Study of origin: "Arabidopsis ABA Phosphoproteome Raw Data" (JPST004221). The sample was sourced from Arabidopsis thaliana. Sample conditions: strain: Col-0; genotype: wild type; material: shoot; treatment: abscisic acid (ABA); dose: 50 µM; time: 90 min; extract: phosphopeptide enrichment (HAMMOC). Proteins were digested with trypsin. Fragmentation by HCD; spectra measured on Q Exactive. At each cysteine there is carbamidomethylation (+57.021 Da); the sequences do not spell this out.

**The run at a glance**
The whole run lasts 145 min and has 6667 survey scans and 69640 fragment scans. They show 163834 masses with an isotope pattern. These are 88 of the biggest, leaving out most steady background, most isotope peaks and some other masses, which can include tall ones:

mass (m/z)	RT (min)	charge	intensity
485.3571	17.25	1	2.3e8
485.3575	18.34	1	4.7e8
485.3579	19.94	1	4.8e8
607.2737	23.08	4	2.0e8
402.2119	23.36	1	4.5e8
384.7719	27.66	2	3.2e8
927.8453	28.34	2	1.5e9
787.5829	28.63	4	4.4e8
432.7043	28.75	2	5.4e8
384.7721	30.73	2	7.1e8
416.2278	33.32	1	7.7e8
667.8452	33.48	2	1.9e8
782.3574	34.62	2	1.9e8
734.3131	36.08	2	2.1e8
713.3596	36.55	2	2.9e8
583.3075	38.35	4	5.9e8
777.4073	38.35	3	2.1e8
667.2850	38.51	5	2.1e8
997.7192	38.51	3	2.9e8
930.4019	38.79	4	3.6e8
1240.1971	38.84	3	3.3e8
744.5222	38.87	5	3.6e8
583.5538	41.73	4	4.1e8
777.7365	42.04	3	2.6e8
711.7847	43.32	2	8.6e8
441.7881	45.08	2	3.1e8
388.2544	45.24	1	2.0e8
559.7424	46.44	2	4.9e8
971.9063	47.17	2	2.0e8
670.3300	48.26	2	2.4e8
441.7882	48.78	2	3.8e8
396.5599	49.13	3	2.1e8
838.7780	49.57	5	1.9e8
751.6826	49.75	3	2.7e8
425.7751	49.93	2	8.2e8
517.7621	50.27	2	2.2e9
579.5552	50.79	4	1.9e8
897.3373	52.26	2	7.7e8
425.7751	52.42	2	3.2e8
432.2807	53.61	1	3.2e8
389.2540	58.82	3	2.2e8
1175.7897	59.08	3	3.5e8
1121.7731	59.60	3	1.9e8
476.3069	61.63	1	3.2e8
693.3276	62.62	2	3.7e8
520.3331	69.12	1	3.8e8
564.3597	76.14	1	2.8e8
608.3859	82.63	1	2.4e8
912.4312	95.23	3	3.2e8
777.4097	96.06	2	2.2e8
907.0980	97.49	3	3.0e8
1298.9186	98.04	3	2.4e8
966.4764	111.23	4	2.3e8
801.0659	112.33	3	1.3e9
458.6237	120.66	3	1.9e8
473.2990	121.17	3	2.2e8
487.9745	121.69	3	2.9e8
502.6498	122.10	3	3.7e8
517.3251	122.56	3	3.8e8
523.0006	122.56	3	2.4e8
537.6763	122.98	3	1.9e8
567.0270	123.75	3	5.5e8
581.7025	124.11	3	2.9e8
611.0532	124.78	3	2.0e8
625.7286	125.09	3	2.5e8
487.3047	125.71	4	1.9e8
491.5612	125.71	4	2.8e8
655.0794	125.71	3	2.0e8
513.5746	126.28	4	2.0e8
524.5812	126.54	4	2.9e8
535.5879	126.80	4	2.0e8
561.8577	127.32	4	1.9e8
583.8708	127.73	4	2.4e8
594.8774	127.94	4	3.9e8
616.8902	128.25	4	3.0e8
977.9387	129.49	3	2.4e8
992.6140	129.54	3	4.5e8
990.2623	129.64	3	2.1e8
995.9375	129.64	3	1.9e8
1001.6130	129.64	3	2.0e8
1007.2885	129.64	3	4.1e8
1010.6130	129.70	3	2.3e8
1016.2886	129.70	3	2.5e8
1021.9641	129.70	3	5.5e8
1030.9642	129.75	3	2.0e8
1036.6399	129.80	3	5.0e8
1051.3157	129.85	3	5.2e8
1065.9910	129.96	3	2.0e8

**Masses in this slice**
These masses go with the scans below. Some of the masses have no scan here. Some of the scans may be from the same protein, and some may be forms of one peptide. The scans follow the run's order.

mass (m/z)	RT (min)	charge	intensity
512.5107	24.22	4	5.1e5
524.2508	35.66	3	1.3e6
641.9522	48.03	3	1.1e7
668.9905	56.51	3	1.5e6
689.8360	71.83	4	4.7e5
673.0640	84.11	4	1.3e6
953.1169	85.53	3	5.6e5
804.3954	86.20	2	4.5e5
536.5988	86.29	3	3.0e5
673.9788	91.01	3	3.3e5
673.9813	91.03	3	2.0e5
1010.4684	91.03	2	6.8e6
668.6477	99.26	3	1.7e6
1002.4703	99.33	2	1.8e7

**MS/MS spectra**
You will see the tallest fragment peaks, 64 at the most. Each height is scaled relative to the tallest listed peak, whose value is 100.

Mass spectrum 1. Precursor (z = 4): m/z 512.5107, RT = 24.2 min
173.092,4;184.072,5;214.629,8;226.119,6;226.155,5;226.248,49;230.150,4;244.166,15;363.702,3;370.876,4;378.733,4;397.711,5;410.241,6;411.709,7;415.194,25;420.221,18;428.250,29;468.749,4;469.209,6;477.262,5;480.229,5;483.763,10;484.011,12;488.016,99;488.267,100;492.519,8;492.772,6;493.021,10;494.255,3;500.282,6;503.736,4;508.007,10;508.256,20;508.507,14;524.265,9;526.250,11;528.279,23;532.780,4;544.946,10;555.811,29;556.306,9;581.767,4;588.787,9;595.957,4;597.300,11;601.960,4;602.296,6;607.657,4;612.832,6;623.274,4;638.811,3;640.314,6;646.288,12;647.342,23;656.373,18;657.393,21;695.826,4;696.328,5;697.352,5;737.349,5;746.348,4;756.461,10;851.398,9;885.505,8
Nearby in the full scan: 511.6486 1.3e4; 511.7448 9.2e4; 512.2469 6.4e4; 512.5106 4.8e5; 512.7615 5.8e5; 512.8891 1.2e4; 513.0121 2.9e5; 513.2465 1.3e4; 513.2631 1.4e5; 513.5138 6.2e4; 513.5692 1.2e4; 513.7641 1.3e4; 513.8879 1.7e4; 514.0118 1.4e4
Matched peaks:
precursor-H3PO4++++ iso1	488.27
precursor-H3PO4++++	488.02
y10++	555.81
y4	428.25
b3	415.19
b4	528.28
y12-H3PO4++	647.34
y6	657.39
precursor-NH3++++	508.26
b5	656.37
b7-H3PO4++	420.22
y2	244.17
precursor-NH3++++ iso1	508.51
b10++	646.29
b10-H3PO4++	597.30
y14+++	544.95
precursor-H2O++++	508.01
y7	756.46
y4++	214.63
y8	885.51
y4-H2O	410.24
b7++	469.21
y11++	612.83
b15+++ iso1	602.30
a4	500.28
int(PQ)	226.12
b12-H3PO4++	697.35
y2-H2O	226.16
y12++	696.33
y7++	378.73
int(TK)	230.15
b9-H3PO4++	532.78
b9++	581.77
b8-H3PO4++	468.75
b15+++	601.96
b11++	695.83
y10+++	370.88
b12++	746.35
Proposed peptide: REEIKS[+79.9663]NPQEVTKPSPK [confident, 99%]

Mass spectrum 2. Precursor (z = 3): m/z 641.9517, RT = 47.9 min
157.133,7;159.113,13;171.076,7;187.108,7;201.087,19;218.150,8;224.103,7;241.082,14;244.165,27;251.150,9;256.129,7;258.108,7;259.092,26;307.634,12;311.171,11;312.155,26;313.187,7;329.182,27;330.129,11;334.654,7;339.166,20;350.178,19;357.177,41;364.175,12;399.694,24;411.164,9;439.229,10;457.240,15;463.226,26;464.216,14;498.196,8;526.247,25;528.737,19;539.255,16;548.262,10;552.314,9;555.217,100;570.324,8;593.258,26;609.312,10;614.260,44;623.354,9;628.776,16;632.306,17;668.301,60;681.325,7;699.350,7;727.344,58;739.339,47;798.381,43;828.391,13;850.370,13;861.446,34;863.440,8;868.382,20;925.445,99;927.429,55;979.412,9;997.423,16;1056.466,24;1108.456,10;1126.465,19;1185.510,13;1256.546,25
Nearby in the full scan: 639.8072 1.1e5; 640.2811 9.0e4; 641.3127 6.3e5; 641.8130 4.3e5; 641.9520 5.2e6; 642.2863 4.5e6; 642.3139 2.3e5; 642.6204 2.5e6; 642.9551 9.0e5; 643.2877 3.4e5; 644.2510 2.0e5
Matched peaks:
y5	555.22
y6	668.30
b6	727.34
b8	927.43
y7	739.34
b5	614.26
b7	798.38
y2	244.17
int(AIGS)	329.18
int(EE)	259.09
b10++	593.26
b11	1256.55
b9	1056.47
b7++	399.69
y8	868.38
b9++	528.74
int(AE)	201.09
y10	1126.47
y9	997.42
b11++	628.78
y5-H3PO4	457.24
int(EE-H2O)	241.08
b8++	464.22
y8-H2O	850.37
b10	1185.51
b5++	307.63
b6++	364.18
int(AEE)	330.13
y10-H2O	1108.46
y9-H2O	979.41
y3	411.16
b2	251.15
y4	498.20
y6-H3PO4	570.32
y6++	334.65
y3-H3PO4	313.19
a6	699.35
Proposed peptide: LHSEM[+15.9949]IAEEEAIGSS[+79.9663]PK [confident, 98%]

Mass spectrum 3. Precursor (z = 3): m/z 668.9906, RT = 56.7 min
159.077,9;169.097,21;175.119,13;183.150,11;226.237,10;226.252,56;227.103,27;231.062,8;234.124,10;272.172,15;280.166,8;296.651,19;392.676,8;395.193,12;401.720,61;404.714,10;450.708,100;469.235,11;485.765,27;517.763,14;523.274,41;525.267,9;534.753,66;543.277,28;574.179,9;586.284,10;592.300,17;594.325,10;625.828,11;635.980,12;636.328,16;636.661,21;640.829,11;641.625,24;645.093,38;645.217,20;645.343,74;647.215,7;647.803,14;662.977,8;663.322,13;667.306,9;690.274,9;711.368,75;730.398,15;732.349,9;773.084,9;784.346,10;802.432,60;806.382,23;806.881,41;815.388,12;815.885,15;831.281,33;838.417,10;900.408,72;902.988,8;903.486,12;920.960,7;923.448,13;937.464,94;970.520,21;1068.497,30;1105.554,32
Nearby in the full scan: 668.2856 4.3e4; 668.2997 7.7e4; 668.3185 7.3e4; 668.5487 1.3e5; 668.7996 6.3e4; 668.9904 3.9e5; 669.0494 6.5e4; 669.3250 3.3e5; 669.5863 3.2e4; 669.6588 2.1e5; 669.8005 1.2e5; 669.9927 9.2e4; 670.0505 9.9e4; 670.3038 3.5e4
Matched peaks:
y8++	450.71
b9	937.46
b7	711.37
y8	900.41
y10++	534.75
y8-H3PO4++	401.72
y8-H3PO4	802.43
y5	523.27
b11	1105.55
y10	1068.50
b5	543.28
y10-H3PO4++	485.77
int(PE)	227.10
precursor-H3PO4+++ iso1	636.66
y10-H3PO4	970.52
int(AP)	169.10
y6-H3PO4++	296.65
y6-H3PO4	592.30
precursor-H3PO4+++	636.33
b10++	517.76
y12++	647.80
y1	175.12
int(PAPE)	395.19
b9++	469.24
b8++	404.71
y6	690.27
b5-H2O	525.27
b2	231.06
Proposed peptide: DDLKAPAPEPAPLS[+79.9663]PGGHR [confident, 99%]

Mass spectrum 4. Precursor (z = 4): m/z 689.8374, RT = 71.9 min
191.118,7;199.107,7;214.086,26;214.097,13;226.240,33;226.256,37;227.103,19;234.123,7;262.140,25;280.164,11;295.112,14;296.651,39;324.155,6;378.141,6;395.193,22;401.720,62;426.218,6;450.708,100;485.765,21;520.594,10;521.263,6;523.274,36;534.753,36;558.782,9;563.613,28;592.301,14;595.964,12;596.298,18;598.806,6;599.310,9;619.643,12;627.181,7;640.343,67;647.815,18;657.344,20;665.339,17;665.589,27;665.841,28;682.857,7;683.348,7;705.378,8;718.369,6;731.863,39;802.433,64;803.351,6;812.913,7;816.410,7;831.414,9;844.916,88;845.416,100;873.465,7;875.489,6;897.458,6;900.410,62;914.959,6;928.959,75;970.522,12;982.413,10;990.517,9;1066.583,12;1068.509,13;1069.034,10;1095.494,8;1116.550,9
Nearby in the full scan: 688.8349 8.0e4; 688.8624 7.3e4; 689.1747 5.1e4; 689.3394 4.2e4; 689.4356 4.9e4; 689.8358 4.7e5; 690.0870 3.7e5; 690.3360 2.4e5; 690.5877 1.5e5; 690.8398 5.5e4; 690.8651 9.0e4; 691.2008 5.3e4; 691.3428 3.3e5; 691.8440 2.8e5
Against scan 3, this peptide measures about 751.37 Da heavier. Recurring here: scan 3's y5, y8, y8++, y10 and y10++. Shifted by that mass, divided by the ion's charge: that scan's b2 to 982.41 (b8 here), b9++ to 844.92 (b15++ here).
Matched peaks:
b15++ iso1	845.42
y8++	450.71
b15++	844.92
b17++	928.96
y8-H3PO4	802.43
y8-H3PO4++	401.72
y8	900.41
b13++	731.86
y6-H3PO4++	296.65
y10++	534.75
y5	523.27
b15+++	563.61
precursor-H3PO4++++ iso2	665.84
precursor-H3PO4++++ iso1	665.59
y5++	262.14
int(PAPE)	395.19
y10-H3PO4++	485.77
int(PE)	227.10
b16+++ iso1	596.30
b11++	647.82
precursor-H3PO4++++	665.34
b2	295.11
y17+++	592.30
y10	1068.51
b16+++	595.96
b17+++	619.64
y10-H3PO4	970.52
b14+++	520.59
b8	982.41
y16++	831.41
y7-H3PO4	705.38
b9	1095.49
y14-H3PO4++	682.86
int(PE-CO)	199.11
y9-H3PO4	873.47
y15-H3PO4++	718.37
y7	803.35
int(PLS[+79.9663])	378.14
int(PEP)	324.16
y4	426.22
y12-H3PO4++	598.81
Proposed peptide: FM[+15.9949]SELKDDLKAPAPEPAPLS[+79.9663]PGGHR [confident, 99%]

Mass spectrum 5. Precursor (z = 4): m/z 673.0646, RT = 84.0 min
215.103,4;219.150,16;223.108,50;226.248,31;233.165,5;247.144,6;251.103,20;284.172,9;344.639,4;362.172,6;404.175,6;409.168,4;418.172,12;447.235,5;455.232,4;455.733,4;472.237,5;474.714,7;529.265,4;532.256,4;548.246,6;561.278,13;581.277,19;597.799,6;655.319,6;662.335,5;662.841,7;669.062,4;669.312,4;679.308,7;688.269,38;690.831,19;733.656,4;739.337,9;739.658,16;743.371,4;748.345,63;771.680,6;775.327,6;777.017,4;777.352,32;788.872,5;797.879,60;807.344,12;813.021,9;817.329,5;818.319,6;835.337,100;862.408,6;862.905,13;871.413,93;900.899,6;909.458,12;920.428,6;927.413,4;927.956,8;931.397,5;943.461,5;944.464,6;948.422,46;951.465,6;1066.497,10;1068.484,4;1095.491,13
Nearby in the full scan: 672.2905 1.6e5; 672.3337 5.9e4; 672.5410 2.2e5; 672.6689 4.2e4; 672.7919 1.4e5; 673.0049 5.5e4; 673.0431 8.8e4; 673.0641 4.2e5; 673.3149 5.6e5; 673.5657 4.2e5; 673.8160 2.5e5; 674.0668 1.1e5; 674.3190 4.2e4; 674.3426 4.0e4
Matched peaks:
b7	835.34
y14++	871.41
y12++	748.35
y13++	797.88
b8	948.42
b6	688.27
y14+++	581.28
y11++	690.83
int(FV-CO)	219.15
b9	1095.49
y14-NH3++	862.91
y4	561.28
b7++	418.17
a7	807.34
y8	1066.50
y2	284.17
y15++	927.96
b8++	474.71
int(FV)	247.14
y10++	655.32
y7	951.47
int(FVD)	362.17
y14-H2O++	862.41
b9++	548.25
y9++	597.80
a8	920.43
y13-H2O++	788.87
y3	447.24
b7-H2O	817.33
b8-NH3	931.40
b6++	344.64
y13+++	532.26
int(VD)	215.10
b7-H2O++	409.17
Proposed peptide: NHGTYDFIFVDADKDNYINYHK [confident, 99%]

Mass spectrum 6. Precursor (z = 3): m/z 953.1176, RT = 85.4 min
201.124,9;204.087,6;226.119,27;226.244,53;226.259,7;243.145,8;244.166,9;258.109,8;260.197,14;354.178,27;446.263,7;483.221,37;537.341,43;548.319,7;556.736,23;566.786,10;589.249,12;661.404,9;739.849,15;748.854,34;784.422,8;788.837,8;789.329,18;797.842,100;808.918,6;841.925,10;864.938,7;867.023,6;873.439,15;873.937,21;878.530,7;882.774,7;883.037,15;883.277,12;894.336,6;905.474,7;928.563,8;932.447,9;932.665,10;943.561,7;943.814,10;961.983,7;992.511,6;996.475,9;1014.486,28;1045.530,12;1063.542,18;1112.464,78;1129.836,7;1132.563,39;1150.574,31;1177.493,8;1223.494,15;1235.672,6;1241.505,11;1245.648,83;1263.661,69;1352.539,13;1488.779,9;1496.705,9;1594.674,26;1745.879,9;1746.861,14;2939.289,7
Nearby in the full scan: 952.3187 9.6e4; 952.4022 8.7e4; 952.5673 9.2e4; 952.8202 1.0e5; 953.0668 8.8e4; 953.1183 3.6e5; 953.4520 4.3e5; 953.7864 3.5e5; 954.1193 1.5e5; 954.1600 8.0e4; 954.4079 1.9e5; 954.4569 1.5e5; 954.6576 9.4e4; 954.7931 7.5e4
Matched peaks:
y14++	797.84
b12-H2O	1245.65
y10	1112.46
b12	1263.66
b11-H2O	1132.56
int(PQQE)	483.22
y14-H3PO4++	748.85
b11	1150.57
y10-H3PO4	1014.49
int(PQ)	226.12
int(PQQ)	354.18
y14	1594.67
y10++	556.74
b16++ iso1	873.94
y14-NH3++	789.33
b10	1063.54
b16++	873.44
y11-H2O	1223.49
y2	260.20
y12-NH3	1352.54
b10-H2O	1045.53
y11	1241.51
b11-H2O++	566.79
b6	661.40
b14	1488.78
b2	201.12
y14-H3PO4	1496.71
b16	1745.88
y14-H2O++	788.84
int(QE)	258.11
b5	548.32
y4	446.26
b8	905.47
a12	1235.67
b15++	808.92
b9	992.51
Proposed peptide: SLPLHIEDSASLPQQEPNSNS[+79.9663]SGEIK [possible, 40%]; SLPLHIEDSASLPQQEPNSNSS[+79.9663]GEIK [unlikely, 35%]; SLPLHIEDSASLPQQEPNS[+79.9663]NSSGEIK [unlikely, 25%]

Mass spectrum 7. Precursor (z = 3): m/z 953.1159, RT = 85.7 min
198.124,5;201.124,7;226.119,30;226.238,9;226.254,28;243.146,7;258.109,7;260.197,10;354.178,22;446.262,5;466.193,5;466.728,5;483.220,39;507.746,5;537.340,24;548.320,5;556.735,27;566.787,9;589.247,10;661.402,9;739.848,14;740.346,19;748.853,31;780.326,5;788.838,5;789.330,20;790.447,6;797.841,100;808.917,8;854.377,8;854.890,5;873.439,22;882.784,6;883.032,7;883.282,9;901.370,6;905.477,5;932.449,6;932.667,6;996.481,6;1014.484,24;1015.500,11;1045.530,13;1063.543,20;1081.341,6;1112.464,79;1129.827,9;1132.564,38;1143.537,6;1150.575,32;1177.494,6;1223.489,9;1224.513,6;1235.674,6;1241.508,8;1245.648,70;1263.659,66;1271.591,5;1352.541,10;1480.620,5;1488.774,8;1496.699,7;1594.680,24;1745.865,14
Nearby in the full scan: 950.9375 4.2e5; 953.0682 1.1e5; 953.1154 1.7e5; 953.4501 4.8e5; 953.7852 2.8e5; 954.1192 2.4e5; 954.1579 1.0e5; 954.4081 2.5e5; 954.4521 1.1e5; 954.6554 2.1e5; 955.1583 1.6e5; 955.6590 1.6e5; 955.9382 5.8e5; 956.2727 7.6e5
Matched peaks:
y14++	797.84
y10	1112.46
b12-H2O	1245.65
b12	1263.66
int(PQQE)	483.22
b11-H2O	1132.56
b11	1150.58
y14-H3PO4++	748.85
int(PQ)	226.12
y10++	556.74
y14	1594.68
y10-H3PO4	1014.48
int(PQQ)	354.18
b16++	873.44
y14-NH3++	789.33
b10	1063.54
b16	1745.87
b10-H2O	1045.53
y12-NH3	1352.54
y2	260.20
y11-H2O	1223.49
b11-H2O++	566.79
b6	661.40
b14	1488.77
y15++	854.38
b15++	808.92
y11	1241.51
b2	201.12
int(QE)	258.11
y14-H3PO4	1496.70
y8	901.37
y11-H3PO4	1143.54
b7	790.45
y10-H3PO4++	507.75
y14-H2O++	788.84
b5	548.32
b8	905.48
y12-H3PO4	1271.59
y4	446.26
int(PQ-CO)	198.12
Proposed peptide: SLPLHIEDSASLPQQEPNSNS[+79.9663]SGEIK [possible, 40%]; SLPLHIEDSASLPQQEPNSNSS[+79.9663]GEIK [unlikely, 35%]; SLPLHIEDSASLPQQEPNS[+79.9663]NSSGEIK [unlikely, 25%]

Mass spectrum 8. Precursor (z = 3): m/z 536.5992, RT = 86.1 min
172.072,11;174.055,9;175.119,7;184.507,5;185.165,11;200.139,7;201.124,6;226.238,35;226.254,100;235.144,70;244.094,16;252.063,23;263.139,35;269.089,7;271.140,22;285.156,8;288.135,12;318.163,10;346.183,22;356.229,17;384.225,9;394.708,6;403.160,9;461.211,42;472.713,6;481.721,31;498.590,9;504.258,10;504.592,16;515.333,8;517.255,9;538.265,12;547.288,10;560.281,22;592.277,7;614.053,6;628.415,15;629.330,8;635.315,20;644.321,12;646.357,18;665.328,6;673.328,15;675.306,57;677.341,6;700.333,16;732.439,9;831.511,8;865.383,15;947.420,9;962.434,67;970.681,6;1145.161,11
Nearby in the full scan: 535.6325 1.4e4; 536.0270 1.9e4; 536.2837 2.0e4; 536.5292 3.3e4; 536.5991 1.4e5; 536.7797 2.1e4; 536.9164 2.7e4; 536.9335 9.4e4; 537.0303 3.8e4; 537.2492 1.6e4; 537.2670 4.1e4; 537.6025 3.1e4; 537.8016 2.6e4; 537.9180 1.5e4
Matched peaks:
a2	235.14
y8	962.43
y6	675.31
y4	461.21
b2	263.14
y8++	481.72
y5	560.28
int(VGN)	271.14
y3	346.18
b6	646.36
y7	865.38
y12++	673.33
int(PW[+3.9949])	288.14
y9++	538.27
int(GN)	172.07
int(VGNL)	384.23
int(PW[+3.9949]D)	403.16
int(GNL)	285.16
b6-NH3	629.33
y1	175.12
y8-H2O++	472.71
Proposed peptide: VYVGNLPW[+3.9949]DVDNGR [probable, 90%]

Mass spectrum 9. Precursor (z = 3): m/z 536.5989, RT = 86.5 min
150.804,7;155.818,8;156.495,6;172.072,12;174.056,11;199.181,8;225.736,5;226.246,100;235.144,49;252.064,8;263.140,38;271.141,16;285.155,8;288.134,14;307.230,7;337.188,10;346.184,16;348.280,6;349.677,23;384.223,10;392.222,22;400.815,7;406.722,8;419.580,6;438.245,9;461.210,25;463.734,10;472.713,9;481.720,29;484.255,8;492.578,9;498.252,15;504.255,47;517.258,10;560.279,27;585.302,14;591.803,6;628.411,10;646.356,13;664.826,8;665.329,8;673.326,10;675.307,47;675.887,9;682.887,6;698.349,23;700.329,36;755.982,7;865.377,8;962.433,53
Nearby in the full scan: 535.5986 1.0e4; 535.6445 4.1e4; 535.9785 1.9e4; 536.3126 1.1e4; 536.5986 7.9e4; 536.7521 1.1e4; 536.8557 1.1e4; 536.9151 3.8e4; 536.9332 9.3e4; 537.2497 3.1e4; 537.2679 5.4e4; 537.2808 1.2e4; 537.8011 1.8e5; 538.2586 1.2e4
Same precursor as scan 8 and at about the same time. Recurring here: scan 8's y3, y4, y5, y6, y7, y8, y8++ and y12++.
Matched peaks:
y8	962.43
a2	235.14
y6	675.31
b2	263.14
y8++	481.72
y5	560.28
y4	461.21
int(VGN)	271.14
y3	346.18
b6	646.36
int(VGNL)	384.22
y12++	673.33
y8-H2O++	472.71
y7	865.38
int(GNL)	285.16
Proposed peptide: VYVGNLPW[+3.9949]DVDNGR [probable, 90%]

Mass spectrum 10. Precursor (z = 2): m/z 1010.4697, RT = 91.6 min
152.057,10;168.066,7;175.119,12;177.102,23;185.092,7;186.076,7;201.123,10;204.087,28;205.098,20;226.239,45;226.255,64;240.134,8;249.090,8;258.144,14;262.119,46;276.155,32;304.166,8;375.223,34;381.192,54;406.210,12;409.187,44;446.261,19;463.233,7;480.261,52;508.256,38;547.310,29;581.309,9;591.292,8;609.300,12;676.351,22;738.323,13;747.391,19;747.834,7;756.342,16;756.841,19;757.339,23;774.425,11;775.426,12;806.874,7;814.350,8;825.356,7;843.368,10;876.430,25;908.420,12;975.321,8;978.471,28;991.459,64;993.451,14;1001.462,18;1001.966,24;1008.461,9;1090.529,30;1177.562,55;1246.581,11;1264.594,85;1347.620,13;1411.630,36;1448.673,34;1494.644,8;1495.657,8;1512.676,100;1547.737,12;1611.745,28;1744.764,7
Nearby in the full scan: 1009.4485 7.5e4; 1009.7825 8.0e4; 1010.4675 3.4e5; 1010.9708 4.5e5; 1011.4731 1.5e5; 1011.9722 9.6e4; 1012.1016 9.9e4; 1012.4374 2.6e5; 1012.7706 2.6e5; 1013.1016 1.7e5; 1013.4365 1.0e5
Matched peaks:
y14	1512.68
y12	1264.59
y9	991.46
y11	1177.56
a4	381.19
a5	480.26
b3	262.12
b4	409.19
b5	508.26
y13	1411.63
y14-CH4SO	1448.67
y3	375.22
y2	276.16
y10	1090.53
y5	547.31
y15	1611.75
precursor-CH4SO++	978.47
y8	876.43
precursor-H2O++ iso1	1001.97
a2	177.10
y14++ iso1	757.34
y6	676.35
b2	205.10
y7	747.39
y4	446.26
y14++	756.84
precursor-H2O++	1001.46
b7	756.34
y2-H2O	258.14
b7-H2O	738.32
y13-CH4SO	1347.62
y17++	908.42
b6	609.30
y15-CH4SO	1547.74
y12-H2O	1246.58
int(VT)	201.12
b8	843.37
a6	581.31
int(GFV)	304.17
y14-NH3	1495.66
b6-H2O	591.29
int(TM[+15.9949])	249.09
b17	1744.76
b8-H2O	825.36
y14-H2O++	747.83
Proposed peptide: GFGFVTM[+15.9949]SSVDEAETAVEK [confident, 99%]

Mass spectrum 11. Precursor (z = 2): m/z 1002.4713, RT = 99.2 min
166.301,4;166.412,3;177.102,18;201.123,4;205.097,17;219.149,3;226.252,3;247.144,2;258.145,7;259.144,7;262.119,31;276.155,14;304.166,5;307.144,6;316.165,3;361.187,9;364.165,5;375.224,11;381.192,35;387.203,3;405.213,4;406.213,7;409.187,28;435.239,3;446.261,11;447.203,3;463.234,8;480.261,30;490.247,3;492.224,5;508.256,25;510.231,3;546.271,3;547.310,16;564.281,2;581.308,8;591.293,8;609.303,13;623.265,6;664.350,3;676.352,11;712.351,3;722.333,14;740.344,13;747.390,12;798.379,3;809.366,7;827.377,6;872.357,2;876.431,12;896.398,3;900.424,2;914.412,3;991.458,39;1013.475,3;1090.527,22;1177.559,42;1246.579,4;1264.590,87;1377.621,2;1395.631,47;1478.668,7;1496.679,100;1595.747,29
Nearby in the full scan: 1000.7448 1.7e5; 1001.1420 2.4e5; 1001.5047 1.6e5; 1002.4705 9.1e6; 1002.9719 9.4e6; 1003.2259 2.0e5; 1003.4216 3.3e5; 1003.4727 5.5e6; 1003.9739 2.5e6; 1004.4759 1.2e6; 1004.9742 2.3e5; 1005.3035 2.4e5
Relative to scan 10, this peptide measures about 16.00 Da lighter. Recurring here: that scan's y5, y6, y7, y8, y9, y10, y11 and y12. Moved by the same mass: that scan's b7 to 740.34, b8 to 827.38, y13 to 1395.63, y14 to 1496.68, y15 to 1595.75.
Matched peaks:
y14	1496.68
y12	1264.59
y13	1395.63
y11	1177.56
y9	991.46
a4	381.19
b3	262.12
a5	480.26
y15	1595.75
b4	409.19
b5	508.26
y10	1090.53
a2	177.10
b2	205.10
y5	547.31
b7-H2O	722.33
y2	276.16
b6	609.30
b7	740.34
y7	747.39
y8	876.43
y3	375.22
y4	446.26
y6	676.35
b6-H2O	591.29
a6	581.31
y14-H2O	1478.67
y2-H2O	258.15
b8-H2O	809.37
b8	827.38
int(GFV)	304.17
y12-H2O	1246.58
int(VT)	201.12
int(GFVT)	405.21
a7	712.35
int(FV-CO)	219.15
b9-H2O	896.40
y15++	798.38
b9	914.41
b10	1013.48
b5-H2O	490.25
y17++	900.42
y13-H2O	1377.62
int(FV)	247.14
Proposed peptide: GFGFVTMSSVDEAETAVEK [confident, 99%]

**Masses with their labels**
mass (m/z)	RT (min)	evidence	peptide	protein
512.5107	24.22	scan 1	REEIKS[+79.9663]NPQEVTKPSPK	SH3P1
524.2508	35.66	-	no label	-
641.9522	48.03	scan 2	LHSEM[+15.9949]IAEEEAIGSS[+79.9663]PK	SH3P1
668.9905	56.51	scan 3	DDLKAPAPEPAPLS[+79.9663]PGGHR	At3g60930
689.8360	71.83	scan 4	FM[+15.9949]SELKDDLKAPAPEPAPLS[+79.9663]PGGHR	At3g60930
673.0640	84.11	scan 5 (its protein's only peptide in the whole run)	NHGTYDFIFVDADKDNYINYHK	CCOAOMT1 (rests on one peptide)
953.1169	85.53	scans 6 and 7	SLPLHIEDSASLPQQEPNSNS[+79.9663]SGEIK (site uncertain)	SH3P1
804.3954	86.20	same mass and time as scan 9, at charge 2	VYVGNLPW[+3.9949]DVDNGR	CP31A
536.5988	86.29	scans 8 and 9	VYVGNLPW[+3.9949]DVDNGR	CP31A
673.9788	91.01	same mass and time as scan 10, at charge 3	GFGFVTM[+15.9949]SSVDEAETAVEK	CP31A
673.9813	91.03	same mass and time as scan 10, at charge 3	GFGFVTM[+15.9949]SSVDEAETAVEK	CP31A
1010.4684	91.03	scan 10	GFGFVTM[+15.9949]SSVDEAETAVEK	CP31A
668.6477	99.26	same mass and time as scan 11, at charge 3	GFGFVTMSSVDEAETAVEK	CP31A
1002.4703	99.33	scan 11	GFGFVTMSSVDEAETAVEK	CP31A

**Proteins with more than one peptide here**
- Scans 1, 2, 6 and 7: 3 peptides of SH3 domain-containing protein 1 (SH3P1, Q9C865). These scans cover residues 250-292 and 304-320 of its 439 residues.
- Scans 3 and 4: 2 peptides of Uncharacterized protein At3g60930, chloroplastic (At3g60930, Q9LEX8). These scans cover residues 743-767 of its 798 residues.
- Scans 8, 9, 10 and 11: 2 peptides of 31 kDa ribonucleoprotein, chloroplastic (CP31A, Q04836). These scans cover residues 192-210 and 246-259 of its 329 residues.